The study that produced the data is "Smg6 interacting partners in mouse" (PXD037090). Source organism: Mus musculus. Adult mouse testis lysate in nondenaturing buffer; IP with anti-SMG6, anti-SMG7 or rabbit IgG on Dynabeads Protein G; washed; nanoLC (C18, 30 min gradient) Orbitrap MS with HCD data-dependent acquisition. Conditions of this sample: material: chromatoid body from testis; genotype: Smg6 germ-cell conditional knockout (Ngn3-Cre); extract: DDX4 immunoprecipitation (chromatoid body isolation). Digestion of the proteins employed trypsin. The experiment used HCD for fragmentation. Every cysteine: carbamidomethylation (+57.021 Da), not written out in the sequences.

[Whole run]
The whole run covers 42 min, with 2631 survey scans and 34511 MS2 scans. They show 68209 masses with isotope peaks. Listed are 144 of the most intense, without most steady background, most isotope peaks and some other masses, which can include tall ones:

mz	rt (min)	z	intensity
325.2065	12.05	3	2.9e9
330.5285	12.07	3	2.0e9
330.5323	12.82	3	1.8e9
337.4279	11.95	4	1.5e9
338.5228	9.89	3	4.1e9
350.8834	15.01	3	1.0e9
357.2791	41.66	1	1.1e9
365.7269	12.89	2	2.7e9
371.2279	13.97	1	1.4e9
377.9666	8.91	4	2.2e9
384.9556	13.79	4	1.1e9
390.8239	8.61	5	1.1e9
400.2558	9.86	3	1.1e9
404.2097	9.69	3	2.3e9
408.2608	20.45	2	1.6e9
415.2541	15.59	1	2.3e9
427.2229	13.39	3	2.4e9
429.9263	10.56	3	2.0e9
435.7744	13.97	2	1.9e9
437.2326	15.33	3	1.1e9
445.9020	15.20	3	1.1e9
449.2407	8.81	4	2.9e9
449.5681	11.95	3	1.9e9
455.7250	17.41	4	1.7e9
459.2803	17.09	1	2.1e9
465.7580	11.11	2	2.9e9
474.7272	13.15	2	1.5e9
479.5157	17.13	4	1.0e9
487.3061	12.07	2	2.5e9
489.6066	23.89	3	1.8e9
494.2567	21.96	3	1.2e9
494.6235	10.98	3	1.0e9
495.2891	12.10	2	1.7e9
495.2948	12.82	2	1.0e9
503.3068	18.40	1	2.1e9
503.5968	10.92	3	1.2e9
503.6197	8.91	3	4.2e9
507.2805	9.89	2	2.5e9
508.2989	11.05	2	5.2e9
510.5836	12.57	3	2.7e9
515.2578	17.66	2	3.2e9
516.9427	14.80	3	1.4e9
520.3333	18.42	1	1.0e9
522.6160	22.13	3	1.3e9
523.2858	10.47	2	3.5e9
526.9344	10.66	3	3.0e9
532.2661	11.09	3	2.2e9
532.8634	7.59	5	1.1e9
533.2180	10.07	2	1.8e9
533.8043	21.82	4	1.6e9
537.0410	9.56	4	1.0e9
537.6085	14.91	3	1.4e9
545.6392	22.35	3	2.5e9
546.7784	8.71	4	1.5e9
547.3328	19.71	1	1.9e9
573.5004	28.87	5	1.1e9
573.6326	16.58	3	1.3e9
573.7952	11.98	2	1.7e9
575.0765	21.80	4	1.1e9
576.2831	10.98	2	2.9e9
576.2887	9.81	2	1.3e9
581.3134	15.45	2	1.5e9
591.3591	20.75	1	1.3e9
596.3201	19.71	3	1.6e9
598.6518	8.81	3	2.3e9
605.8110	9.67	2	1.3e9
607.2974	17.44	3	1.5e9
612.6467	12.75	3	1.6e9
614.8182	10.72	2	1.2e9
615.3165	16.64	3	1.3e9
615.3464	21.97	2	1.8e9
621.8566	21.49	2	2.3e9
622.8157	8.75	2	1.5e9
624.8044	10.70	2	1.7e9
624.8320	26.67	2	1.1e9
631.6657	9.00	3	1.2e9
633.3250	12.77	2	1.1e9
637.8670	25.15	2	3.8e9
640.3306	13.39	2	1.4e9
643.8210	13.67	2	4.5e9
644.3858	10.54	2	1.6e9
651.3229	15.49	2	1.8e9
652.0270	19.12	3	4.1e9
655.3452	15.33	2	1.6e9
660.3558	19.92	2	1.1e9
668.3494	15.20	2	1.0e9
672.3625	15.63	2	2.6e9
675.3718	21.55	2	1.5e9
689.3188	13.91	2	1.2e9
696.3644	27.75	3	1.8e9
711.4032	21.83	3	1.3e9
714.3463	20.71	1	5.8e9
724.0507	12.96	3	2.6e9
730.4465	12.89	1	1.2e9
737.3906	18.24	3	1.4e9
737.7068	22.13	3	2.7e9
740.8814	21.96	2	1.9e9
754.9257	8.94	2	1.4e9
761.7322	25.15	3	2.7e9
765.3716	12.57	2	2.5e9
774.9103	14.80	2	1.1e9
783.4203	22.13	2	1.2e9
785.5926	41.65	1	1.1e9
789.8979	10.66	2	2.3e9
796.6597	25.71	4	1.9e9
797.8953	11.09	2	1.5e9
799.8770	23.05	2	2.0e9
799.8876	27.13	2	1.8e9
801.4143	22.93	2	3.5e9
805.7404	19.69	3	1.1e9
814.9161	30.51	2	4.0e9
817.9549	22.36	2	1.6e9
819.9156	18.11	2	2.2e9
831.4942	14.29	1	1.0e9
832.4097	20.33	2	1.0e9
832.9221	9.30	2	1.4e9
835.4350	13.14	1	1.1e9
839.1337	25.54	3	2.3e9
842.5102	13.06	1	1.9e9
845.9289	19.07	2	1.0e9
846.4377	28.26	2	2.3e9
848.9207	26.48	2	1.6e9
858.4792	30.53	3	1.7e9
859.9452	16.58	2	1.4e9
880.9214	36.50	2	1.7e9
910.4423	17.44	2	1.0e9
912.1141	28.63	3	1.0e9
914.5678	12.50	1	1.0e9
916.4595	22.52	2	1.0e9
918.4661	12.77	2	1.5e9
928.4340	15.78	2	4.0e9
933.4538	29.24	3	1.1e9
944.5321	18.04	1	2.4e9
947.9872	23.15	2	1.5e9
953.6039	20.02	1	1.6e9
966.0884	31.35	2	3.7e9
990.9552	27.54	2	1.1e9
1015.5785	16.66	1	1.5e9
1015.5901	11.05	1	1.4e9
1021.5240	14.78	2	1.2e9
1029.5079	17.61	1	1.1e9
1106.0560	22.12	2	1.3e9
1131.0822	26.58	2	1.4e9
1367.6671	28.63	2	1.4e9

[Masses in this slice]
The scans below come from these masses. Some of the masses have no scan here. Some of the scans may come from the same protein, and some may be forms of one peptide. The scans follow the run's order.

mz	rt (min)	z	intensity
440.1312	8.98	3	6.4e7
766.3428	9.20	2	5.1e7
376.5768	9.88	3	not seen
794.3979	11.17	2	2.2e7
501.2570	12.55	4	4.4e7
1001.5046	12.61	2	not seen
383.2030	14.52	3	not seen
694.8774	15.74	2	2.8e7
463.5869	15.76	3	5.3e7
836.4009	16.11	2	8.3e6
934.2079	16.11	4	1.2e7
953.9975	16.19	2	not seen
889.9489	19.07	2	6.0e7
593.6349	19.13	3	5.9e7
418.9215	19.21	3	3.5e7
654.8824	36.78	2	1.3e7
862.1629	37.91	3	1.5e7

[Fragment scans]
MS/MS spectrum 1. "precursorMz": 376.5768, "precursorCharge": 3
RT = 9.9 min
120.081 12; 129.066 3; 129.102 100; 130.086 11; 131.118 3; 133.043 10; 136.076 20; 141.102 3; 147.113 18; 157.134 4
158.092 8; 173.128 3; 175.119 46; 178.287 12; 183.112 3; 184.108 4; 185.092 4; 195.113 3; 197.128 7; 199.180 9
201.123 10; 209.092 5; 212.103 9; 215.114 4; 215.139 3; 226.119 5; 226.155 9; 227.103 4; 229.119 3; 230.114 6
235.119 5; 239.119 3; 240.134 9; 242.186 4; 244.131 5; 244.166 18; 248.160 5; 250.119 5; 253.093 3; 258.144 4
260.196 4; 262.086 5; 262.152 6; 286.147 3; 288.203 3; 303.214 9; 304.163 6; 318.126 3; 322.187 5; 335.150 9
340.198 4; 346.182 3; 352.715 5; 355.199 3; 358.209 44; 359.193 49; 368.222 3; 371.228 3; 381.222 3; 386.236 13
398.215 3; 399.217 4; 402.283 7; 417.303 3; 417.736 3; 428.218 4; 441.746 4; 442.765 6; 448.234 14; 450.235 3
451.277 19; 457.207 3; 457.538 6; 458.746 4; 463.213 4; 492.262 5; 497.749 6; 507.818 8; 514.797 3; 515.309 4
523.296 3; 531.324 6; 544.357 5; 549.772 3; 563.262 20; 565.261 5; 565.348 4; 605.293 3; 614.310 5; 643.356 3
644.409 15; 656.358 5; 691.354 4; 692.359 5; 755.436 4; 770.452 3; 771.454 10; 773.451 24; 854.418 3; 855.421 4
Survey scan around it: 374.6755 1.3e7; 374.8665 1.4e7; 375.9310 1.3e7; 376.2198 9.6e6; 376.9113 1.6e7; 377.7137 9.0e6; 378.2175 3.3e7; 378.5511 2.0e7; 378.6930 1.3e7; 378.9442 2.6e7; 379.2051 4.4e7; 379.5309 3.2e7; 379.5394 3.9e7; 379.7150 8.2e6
Peptide candidates:
1) ILKEIEVKR (confidence 0.99)
Peak assignments:
mz,ion
158.092,y1-NH3
175.119,y1
199.180,a2
303.214,y2
402.283,y3
442.765,y7-NH3++
451.277,y7++
507.818,y8++
531.324,y4
644.409,y5
755.436,y6-H2O
773.451,y6

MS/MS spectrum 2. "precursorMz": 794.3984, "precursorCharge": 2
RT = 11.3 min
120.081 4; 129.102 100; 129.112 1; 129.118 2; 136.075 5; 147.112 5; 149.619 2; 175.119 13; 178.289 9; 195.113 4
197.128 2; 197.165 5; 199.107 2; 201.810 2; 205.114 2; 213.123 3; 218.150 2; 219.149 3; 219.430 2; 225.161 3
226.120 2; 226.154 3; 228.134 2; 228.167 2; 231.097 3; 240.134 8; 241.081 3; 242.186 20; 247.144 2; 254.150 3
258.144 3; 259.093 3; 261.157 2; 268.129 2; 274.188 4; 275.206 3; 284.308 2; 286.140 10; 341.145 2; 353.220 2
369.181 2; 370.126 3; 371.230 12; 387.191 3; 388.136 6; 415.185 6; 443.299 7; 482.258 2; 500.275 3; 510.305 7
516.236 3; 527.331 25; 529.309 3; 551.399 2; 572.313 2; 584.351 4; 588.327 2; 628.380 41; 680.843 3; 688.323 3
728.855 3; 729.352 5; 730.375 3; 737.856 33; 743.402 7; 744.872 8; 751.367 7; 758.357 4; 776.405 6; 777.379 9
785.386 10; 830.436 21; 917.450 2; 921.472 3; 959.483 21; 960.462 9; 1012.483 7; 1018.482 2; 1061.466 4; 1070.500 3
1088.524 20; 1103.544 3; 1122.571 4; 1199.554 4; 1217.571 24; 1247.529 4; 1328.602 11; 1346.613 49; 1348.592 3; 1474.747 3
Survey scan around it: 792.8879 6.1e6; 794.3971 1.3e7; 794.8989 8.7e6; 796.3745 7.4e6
Peptide candidates:
1) IKEEEESDTPGVRV (confidence 0.99)
Peak assignments:
mz,ion
199.107,internal TP
225.161,b2-NH3
231.097,internal EE-CO
240.134,internal KE-H2O
241.081,internal EE-H2O
242.186,b2
254.150,internal PGV
258.144,internal KE
259.093,internal EE
274.188,y2
353.220,b3-H2O
370.126,internal EEE-H2O
371.230,b3
387.191,internal KEE
388.136,internal EEE
482.258,b4-H2O
500.275,b4
510.305,y5-NH3
527.331,y5
628.380,y6
728.855,y13-H2O++
729.352,y13-NH3++
737.856,y13++
743.402,y7
758.357,b6
785.386,p-H2O++
830.436,y8
959.483,y9
1061.466,b9
1070.500,y10-H2O
1088.524,y10
1199.554,y11-H2O
1217.571,y11
1328.602,y12-H2O
1346.613,y12

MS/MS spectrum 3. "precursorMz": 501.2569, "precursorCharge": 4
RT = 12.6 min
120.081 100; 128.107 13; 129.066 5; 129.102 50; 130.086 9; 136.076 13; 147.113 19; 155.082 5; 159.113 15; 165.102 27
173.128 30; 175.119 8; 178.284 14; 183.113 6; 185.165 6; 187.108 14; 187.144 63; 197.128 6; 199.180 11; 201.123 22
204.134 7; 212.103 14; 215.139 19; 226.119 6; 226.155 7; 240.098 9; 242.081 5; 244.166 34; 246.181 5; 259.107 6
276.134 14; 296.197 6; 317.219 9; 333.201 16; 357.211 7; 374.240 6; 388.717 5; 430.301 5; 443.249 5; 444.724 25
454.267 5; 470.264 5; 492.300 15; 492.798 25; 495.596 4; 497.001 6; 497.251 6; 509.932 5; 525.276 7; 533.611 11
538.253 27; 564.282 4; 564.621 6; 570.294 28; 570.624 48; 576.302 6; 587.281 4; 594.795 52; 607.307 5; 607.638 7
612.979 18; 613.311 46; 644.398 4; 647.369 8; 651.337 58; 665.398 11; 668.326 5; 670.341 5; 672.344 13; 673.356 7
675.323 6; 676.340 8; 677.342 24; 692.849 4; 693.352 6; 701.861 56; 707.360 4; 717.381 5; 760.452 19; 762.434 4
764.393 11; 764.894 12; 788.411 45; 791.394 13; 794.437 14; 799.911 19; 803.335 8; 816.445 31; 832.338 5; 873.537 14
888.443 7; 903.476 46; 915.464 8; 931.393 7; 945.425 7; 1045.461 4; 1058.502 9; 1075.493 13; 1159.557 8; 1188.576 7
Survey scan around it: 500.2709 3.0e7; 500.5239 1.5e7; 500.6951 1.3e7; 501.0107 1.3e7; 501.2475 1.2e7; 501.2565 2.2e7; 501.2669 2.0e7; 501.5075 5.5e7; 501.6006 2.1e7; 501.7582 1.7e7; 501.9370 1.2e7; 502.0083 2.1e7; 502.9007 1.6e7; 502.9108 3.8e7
Peptide candidates:
1) FQQAGYRDEIEYKQVK (confidence 0.99)
Peak assignments:
mz,ion
120.081,imm(F)
129.102,y1-H2O
130.086,y1-NH3
136.076,imm(Y)
147.113,y1
246.181,y2
259.107,b2-NH3
276.134,b2
333.201,y5++
357.211,y3-NH3
374.240,y3
388.717,y6-H2O++
454.267,y7++
497.001,p-NH3++++
497.251,p-NH3++++ isotope
509.932,y12+++
533.611,y13+++
576.302,y9++
665.398,y5
764.393,y12++
764.894,y12++ isotope
791.394,y13-NH3++
794.437,y6
799.911,y13++
Looks chimeric with: VTILCDKFSGHPK (3+, m/z 501.27): b2 201.123, y2 244.166, y5 525.276, y6 672.344, y8 915.464, y9 1075.493, y10 1188.576

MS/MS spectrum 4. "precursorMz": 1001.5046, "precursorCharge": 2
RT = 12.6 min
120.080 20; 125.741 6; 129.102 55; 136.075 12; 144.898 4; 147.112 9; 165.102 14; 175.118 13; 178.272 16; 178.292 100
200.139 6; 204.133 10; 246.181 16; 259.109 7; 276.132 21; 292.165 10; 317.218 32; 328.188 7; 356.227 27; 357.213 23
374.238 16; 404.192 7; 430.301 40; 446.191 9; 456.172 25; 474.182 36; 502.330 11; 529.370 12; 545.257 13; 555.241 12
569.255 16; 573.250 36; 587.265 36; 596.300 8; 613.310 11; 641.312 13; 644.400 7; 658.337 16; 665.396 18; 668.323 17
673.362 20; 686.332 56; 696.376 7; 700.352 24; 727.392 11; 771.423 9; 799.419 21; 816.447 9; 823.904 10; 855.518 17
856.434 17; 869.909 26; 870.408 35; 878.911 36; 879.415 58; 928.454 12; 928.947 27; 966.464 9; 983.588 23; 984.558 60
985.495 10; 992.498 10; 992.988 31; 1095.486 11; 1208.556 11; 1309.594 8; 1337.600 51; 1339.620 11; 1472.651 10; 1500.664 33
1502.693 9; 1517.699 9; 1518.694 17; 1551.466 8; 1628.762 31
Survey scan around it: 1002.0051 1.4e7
Same neutral mass as scan 3, in a different charge state and at about the same time. The peaks in common include that scan's b2, y1, y2, y3 and y5.
Peptide candidates:
1) FQQAGYRDEIEYKQVK (confidence 0.99)
Peak assignments:
mz,ion
120.080,imm(F)
129.102,y1-H2O
136.075,imm(Y)
147.112,y1
246.181,y2
259.109,b2-NH3
276.132,b2
356.227,y3-H2O
357.213,y3-NH3
374.238,y3
404.192,b3
502.330,y4
665.396,y5
869.909,b14-H2O++
870.408,b14-NH3++
878.911,b14++
879.415,b14++ isotope
928.454,b15++
992.498,p-H2O++
992.988,p-NH3++
1095.486,b9
1208.556,b10
1337.600,b11
1500.664,b12
1628.762,b13

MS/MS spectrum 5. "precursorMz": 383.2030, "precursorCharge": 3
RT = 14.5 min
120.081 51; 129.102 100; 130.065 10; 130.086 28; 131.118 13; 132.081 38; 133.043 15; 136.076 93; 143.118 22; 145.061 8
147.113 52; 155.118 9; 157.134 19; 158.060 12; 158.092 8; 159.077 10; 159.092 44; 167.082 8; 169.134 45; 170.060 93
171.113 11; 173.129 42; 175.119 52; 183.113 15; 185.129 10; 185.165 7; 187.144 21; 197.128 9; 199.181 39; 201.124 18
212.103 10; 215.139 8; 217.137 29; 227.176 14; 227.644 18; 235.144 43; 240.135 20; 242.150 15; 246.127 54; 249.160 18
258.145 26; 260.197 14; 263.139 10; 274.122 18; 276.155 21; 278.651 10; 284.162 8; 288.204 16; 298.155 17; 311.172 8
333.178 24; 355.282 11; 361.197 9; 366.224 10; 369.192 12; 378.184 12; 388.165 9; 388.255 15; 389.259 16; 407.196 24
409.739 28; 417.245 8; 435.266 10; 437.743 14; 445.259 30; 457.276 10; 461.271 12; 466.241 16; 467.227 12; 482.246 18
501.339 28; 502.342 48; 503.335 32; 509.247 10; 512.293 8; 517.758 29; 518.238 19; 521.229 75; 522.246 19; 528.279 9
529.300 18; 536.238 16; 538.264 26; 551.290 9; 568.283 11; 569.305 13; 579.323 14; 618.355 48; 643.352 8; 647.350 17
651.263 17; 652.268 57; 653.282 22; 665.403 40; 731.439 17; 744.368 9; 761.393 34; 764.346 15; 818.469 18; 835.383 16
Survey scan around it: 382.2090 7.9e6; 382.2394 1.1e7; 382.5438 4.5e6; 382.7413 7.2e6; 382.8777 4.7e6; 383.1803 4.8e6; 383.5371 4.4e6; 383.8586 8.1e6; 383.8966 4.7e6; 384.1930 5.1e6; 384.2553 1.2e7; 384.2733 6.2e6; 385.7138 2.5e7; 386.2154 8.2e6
Peptide candidates:
1) LCLNWKGEK (confidence 0.99)
Peak assignments:
mz,ion
129.102,y1-H2O
130.086,y1-NH3
133.043,imm(C(cam))
147.113,y1
159.092,imm(W)
246.127,a2
258.145,y2-H2O
274.122,b2
276.155,y2
333.178,y3
369.192,b3-H2O
437.743,y7++
461.271,y4
509.247,y8-NH3++
517.758,y8++
647.350,y5
744.368,y6-NH3
761.393,y6

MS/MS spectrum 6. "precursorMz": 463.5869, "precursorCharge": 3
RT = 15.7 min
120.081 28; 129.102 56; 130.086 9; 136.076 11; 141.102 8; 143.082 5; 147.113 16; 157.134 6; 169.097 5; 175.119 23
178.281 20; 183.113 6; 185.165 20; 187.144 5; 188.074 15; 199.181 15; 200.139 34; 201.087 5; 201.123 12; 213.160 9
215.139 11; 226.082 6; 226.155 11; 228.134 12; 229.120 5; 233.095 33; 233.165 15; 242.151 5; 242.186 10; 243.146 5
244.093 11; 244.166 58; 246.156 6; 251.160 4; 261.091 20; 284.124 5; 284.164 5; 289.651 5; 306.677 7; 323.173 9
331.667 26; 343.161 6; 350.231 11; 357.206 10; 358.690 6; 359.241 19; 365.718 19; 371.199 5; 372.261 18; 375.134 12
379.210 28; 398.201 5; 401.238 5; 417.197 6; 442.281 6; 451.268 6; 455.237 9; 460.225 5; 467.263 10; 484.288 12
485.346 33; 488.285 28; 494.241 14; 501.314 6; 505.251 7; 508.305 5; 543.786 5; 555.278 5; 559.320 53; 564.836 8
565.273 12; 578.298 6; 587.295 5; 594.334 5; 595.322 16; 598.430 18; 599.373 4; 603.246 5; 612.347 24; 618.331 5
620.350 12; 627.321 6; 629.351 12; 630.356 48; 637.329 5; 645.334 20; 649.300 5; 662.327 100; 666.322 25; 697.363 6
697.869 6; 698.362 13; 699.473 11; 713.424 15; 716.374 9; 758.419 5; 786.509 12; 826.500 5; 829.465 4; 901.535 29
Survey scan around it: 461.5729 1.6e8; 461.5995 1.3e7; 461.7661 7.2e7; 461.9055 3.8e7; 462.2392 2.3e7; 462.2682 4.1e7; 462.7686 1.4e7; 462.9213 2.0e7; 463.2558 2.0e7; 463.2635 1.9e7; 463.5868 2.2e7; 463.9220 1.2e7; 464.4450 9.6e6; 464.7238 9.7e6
Peptide candidates:
1) MENIDSTILKPK (confidence 0.99)
Peak assignments:
mz,ion
129.102,y1-H2O
130.086,y1-NH3
147.113,y1
226.155,y2-H2O
233.095,a2
244.166,y2
261.091,b2
343.161,internal NID
372.261,y3
375.134,b3
417.197,internal IDST
451.268,y8++
485.346,y4
564.836,y10++
598.430,y5
603.246,b5
620.350,y11-H2O++
629.351,y11++
699.473,y6
786.509,y7
901.535,y8
Looks chimeric with: KKICDIAAELAR (3+, m/z 463.26): y1 175.119, y2 246.156, y3 359.241, y4 488.285, y5 559.320, y6 630.356, b6 758.419, b7 829.465

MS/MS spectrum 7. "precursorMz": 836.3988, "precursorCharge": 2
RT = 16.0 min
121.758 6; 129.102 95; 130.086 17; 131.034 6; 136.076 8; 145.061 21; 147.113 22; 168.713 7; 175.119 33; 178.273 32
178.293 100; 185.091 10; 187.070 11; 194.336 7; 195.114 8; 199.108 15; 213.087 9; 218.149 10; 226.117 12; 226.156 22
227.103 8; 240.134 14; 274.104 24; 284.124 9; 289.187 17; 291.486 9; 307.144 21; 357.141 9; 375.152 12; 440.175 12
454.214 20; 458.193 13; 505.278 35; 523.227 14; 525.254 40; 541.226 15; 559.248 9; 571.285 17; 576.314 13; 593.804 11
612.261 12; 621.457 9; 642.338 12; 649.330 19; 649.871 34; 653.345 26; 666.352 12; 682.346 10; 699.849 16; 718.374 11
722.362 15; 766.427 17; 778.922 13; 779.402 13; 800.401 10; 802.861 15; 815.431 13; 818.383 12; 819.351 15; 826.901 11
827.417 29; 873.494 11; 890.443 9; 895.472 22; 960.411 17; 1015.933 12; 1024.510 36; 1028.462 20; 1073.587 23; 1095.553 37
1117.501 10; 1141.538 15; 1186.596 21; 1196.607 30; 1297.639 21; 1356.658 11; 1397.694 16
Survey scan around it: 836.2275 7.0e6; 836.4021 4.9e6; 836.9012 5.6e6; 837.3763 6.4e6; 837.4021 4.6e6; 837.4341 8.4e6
Peptide candidates:
1) SGETTTAEEIKAFCK (confidence 0.99)
Peak assignments:
mz,ion
129.102,y1-H2O
130.086,y1-NH3
145.061,b2
147.113,y1
274.104,b3
307.144,y2
357.141,b4-H2O
375.152,b4
454.214,y3
458.193,b5-H2O
525.254,y4
649.330,y11++
653.345,y5
699.849,y12++
766.427,y6
895.472,y7
1024.510,y8
1095.553,y9
1196.607,y10
1297.639,y11

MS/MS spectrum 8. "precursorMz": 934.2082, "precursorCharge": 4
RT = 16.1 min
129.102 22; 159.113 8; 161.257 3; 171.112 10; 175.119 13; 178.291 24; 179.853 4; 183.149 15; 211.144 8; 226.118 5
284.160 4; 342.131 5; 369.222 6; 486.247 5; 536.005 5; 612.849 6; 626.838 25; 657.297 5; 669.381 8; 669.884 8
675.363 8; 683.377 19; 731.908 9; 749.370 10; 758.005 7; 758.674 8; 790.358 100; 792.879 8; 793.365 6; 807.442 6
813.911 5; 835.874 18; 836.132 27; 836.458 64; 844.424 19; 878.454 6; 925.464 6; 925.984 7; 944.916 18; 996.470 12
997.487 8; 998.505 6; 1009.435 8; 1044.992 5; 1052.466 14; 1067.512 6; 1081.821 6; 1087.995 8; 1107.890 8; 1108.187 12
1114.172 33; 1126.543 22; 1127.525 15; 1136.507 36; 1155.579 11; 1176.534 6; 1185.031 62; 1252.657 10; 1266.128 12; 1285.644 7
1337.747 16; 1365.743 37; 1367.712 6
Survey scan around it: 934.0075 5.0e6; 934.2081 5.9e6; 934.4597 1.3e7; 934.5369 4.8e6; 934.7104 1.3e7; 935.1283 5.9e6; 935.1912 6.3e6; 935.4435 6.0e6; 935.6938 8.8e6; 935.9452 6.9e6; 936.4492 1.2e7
Peptide candidates:
1) [Acetyl]-ADKGSGGSRLPLALPPASQGCSSGGSGSSAGGSGNPRPPR (confidence 0.90)
Peak assignments:
mz,ion
175.119,y1
183.149,internal LP-CO
211.144,internal LP
369.222,y3
486.247,b10++
626.838,b13++
683.377,b14++
731.908,b15++
749.370,y17++
758.005,y25+++
790.358,y26+++
792.879,y18++
807.442,b17-NH3++
944.916,y21++
1052.466,y23++
1087.995,y24++
1126.543,y37+++
1127.525,y25-H2O++
1136.507,y25++
1176.534,y26-NH3++
1185.031,y26++
1252.657,b13
1337.747,a14
1365.743,b14

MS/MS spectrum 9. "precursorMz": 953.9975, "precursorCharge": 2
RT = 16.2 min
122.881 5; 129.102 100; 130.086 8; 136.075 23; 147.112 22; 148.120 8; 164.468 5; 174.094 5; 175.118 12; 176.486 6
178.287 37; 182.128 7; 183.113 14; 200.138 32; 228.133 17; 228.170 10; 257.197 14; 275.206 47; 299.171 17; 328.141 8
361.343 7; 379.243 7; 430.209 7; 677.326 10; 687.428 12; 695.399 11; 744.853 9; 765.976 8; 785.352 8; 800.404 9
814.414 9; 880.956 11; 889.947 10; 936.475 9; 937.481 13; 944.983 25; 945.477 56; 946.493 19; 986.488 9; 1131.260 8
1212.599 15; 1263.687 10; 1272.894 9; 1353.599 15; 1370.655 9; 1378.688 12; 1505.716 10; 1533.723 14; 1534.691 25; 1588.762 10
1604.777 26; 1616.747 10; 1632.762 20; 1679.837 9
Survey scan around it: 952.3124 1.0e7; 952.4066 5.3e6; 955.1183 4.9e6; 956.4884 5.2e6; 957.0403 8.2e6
Peptide candidates:
1) QVAMVDRWPETGYVKK (confidence 0.99)
Peak assignments:
mz,ion
129.102,y1-H2O
130.086,y1-NH3
136.075,imm(Y)
147.112,y1
200.138,a2
228.133,b2
228.170,internal VK
257.197,y2-H2O
275.206,y2
299.171,b3
430.209,b4
677.326,b12-NH3++
695.399,y6
800.404,b7
880.956,b15++
944.983,p-H2O++
945.477,p-NH3++
986.488,b8
1212.599,b10
1263.687,y10
1353.599,b12-NH3
1370.655,b12
1378.688,y11
1505.716,a13
1533.723,b13
1604.777,a14
1632.762,b14
1679.837,y14

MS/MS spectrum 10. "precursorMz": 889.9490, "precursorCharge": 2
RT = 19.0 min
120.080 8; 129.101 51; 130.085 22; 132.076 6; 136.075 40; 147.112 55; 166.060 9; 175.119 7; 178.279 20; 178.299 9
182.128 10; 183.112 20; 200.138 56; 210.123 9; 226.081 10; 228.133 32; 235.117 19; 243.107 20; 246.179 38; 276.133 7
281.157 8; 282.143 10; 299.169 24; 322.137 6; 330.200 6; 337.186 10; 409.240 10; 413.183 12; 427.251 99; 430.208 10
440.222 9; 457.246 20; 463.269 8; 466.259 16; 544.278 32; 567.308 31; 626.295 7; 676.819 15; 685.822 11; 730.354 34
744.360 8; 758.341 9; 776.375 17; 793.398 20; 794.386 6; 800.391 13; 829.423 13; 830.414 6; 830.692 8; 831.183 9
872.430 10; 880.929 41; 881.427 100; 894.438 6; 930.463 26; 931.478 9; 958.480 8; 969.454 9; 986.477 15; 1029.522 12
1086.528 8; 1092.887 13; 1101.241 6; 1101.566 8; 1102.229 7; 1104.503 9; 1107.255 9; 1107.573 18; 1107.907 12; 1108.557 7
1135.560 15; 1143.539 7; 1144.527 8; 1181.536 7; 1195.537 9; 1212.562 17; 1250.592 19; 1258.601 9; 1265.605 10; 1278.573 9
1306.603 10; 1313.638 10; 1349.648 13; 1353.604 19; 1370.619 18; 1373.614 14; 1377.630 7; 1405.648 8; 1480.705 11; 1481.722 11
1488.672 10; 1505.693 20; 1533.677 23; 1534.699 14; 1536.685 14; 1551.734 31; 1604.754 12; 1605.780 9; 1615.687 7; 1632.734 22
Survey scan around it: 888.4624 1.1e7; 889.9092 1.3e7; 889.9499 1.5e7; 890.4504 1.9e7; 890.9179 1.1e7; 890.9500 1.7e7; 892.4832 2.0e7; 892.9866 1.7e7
Compared with scan 9, the neutral mass is about 128.10 Da lighter. Shared peaks include that scan's b2, b3, b4, b7, b8 and y1. Shifted by that mass: scan 9's y6 to 567.308 (y5 here), y11 to 1250.592 (y10 here), y14 to 1551.734 (y13 here).
Peptide candidates:
1) QVAMVDRWPETGYVK (confidence 0.99)
Peak assignments:
mz,ion
129.101,y1-H2O
130.085,y1-NH3
136.075,imm(Y)
147.112,y1
200.138,a2
210.123,b2-H2O
228.133,b2
246.179,y2
281.157,b3-H2O
282.143,b3-NH3
299.169,b3
322.137,internal TGY
409.240,y3
413.183,b4-NH3
430.208,b4
466.259,y4
567.308,y5
626.295,b6-H2O
676.819,b12-H2O++
685.822,b12++
758.341,b13-H2O++
776.375,y13++
793.398,y7
800.391,b7
880.929,p-H2O++
881.427,p-NH3++
958.480,a8
969.454,b8-NH3
986.477,b8
1135.560,y9
1195.537,b10-NH3
1212.562,b10
1250.592,y10
1313.638,b11
1349.648,y11
1353.604,b12-NH3
1370.619,b12
1480.705,y12
1533.677,b13
1534.699,y13-NH3
1551.734,y13
Looks chimeric with: NQYDNDVTVWSPQGR (2+, m/z 889.91): y1 175.119, b2 243.107, y4 457.246, y5 544.278, y6 730.354, y7 829.423, y8 930.463, y11 1258.601, y13 1536.685

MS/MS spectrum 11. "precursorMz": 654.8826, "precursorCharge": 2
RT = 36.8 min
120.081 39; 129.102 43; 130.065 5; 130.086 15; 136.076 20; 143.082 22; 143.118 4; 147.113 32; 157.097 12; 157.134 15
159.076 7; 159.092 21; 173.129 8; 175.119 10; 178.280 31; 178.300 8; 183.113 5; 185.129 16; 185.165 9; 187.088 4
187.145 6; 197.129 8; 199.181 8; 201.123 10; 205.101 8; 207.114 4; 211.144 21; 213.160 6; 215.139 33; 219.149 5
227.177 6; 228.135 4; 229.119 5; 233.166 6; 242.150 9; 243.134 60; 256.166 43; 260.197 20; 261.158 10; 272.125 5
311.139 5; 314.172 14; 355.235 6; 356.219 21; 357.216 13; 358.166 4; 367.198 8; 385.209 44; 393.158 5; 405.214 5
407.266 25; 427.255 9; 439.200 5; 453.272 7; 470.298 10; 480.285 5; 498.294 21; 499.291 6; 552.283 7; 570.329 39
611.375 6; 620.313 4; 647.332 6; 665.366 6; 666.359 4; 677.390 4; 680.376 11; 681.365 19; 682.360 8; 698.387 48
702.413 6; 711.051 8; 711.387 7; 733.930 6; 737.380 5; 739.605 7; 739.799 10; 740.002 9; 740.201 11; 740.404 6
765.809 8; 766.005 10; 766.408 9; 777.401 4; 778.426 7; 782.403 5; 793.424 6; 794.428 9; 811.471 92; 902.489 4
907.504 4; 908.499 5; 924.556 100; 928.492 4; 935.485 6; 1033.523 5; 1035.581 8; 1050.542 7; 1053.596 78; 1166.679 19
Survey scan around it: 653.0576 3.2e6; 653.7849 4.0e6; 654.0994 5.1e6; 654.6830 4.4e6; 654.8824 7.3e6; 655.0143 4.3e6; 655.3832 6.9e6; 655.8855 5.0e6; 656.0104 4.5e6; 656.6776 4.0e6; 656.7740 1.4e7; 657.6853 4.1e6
Peptide candidates:
1) AALELLQYFLK (confidence 0.99)
Peak assignments:
mz,ion
120.081,imm(F)
129.102,y1-H2O
130.086,y1-NH3
136.076,imm(Y)
143.082,b2
147.113,y1
157.134,internal AL-CO
185.129,internal AL
199.181,internal LL-CO
215.139,internal LE-CO
227.177,internal LL
233.166,internal FL-CO
242.150,internal LQ
243.134,internal LE
256.166,b3
260.197,y2
261.158,internal FL
311.139,internal YF
314.172,internal ALE
355.235,internal LLQ
356.219,internal LEL
357.216,a4
367.198,b4-H2O
385.209,b4
405.214,internal LQY
407.266,y3
427.255,internal ALEL
439.200,internal QYF
470.298,a5
480.285,b5-H2O
498.294,b5
552.283,internal LQYF
570.329,y4
611.375,b6
681.365,y5-NH3
698.387,y5
811.471,y6
902.489,b8
924.556,y7
1035.581,y8-H2O
1053.596,y8
1166.679,y9

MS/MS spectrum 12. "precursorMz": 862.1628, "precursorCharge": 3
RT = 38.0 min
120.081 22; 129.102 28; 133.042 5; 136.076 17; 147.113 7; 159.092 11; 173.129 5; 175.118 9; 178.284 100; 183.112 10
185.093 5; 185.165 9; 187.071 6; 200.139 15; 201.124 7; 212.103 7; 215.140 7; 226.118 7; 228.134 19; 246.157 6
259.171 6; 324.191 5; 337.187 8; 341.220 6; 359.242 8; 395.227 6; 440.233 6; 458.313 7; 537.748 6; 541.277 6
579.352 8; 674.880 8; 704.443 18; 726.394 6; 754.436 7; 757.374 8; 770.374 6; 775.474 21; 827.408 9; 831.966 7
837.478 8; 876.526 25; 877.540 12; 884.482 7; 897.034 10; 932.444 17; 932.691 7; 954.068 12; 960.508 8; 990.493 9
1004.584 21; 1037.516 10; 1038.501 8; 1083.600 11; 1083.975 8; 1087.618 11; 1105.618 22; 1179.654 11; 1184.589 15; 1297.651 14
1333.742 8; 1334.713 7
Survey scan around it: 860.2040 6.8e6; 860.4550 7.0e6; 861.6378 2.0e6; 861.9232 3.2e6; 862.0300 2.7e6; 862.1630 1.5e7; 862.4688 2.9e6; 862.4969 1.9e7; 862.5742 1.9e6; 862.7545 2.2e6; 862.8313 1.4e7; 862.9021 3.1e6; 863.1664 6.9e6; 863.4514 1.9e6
Peptide candidates:
1) QVLAAIVEKEAVDLTQTAFVVIAR (confidence 0.99)
Peak assignments:
mz,ion
120.081,imm(F)
175.118,y1
200.139,a2
228.134,b2
246.157,y2
324.191,b3-NH3
341.220,b3
359.242,y3
395.227,b4-NH3
458.313,y4
579.352,b6-NH3
674.880,b13-H2O++
704.443,y6
775.474,y7
876.526,y8
1004.584,y9
1087.618,y10-H2O
1105.618,y10
1333.742,y12

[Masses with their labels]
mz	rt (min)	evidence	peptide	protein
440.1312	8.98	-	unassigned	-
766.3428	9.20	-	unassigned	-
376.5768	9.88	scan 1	ILKEIEVKR	Thoc5
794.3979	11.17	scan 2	IKEEEESDTPGVRV	Rexo5
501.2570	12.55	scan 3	FQQAGYRDEIEYKQVK	Meig1
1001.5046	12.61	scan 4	FQQAGYRDEIEYKQVK	Meig1
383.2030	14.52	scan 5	LCLNWKGEK	Thoc5
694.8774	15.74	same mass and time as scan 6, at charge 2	MENIDSTILKPK	Hormad1
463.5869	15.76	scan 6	MENIDSTILKPK	Hormad1
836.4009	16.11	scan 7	SGETTTAEEIKAFCK	Acsf2
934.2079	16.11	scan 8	[Acetyl]-ADKGSGGSRLPLALPPASQGCSSGGSGSSAGGSGNPRPPR	Hspbp1
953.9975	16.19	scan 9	QVAMVDRWPETGYVKK	Meig1
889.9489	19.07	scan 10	QVAMVDRWPETGYVK	Meig1
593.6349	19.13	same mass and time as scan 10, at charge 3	QVAMVDRWPETGYVK	Meig1
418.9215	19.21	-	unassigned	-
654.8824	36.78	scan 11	AALELLQYFLK	Rexo5
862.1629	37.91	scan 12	QVLAAIVEKEAVDLTQTAFVVIAR	Pgm3

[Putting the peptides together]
- Scans 1 and 5: 2 peptides of THO complex subunit 5 homolog (Thoc5, Q8BKT7). These scans cover residues 215-223 and 582-590 of its 683 residues.
- Scans 2 and 11: 2 peptides of RNA exonuclease 5 (Rexo5, D3YW29). These scans cover residues 367-377 and 746-759 of its 759 residues.
- Scans 3, 4, 9 and 10: 3 peptides of Meiosis-expressed gene 1 protein (Meig1, Q61845). These scans cover residues 27-58 of its 88 residues.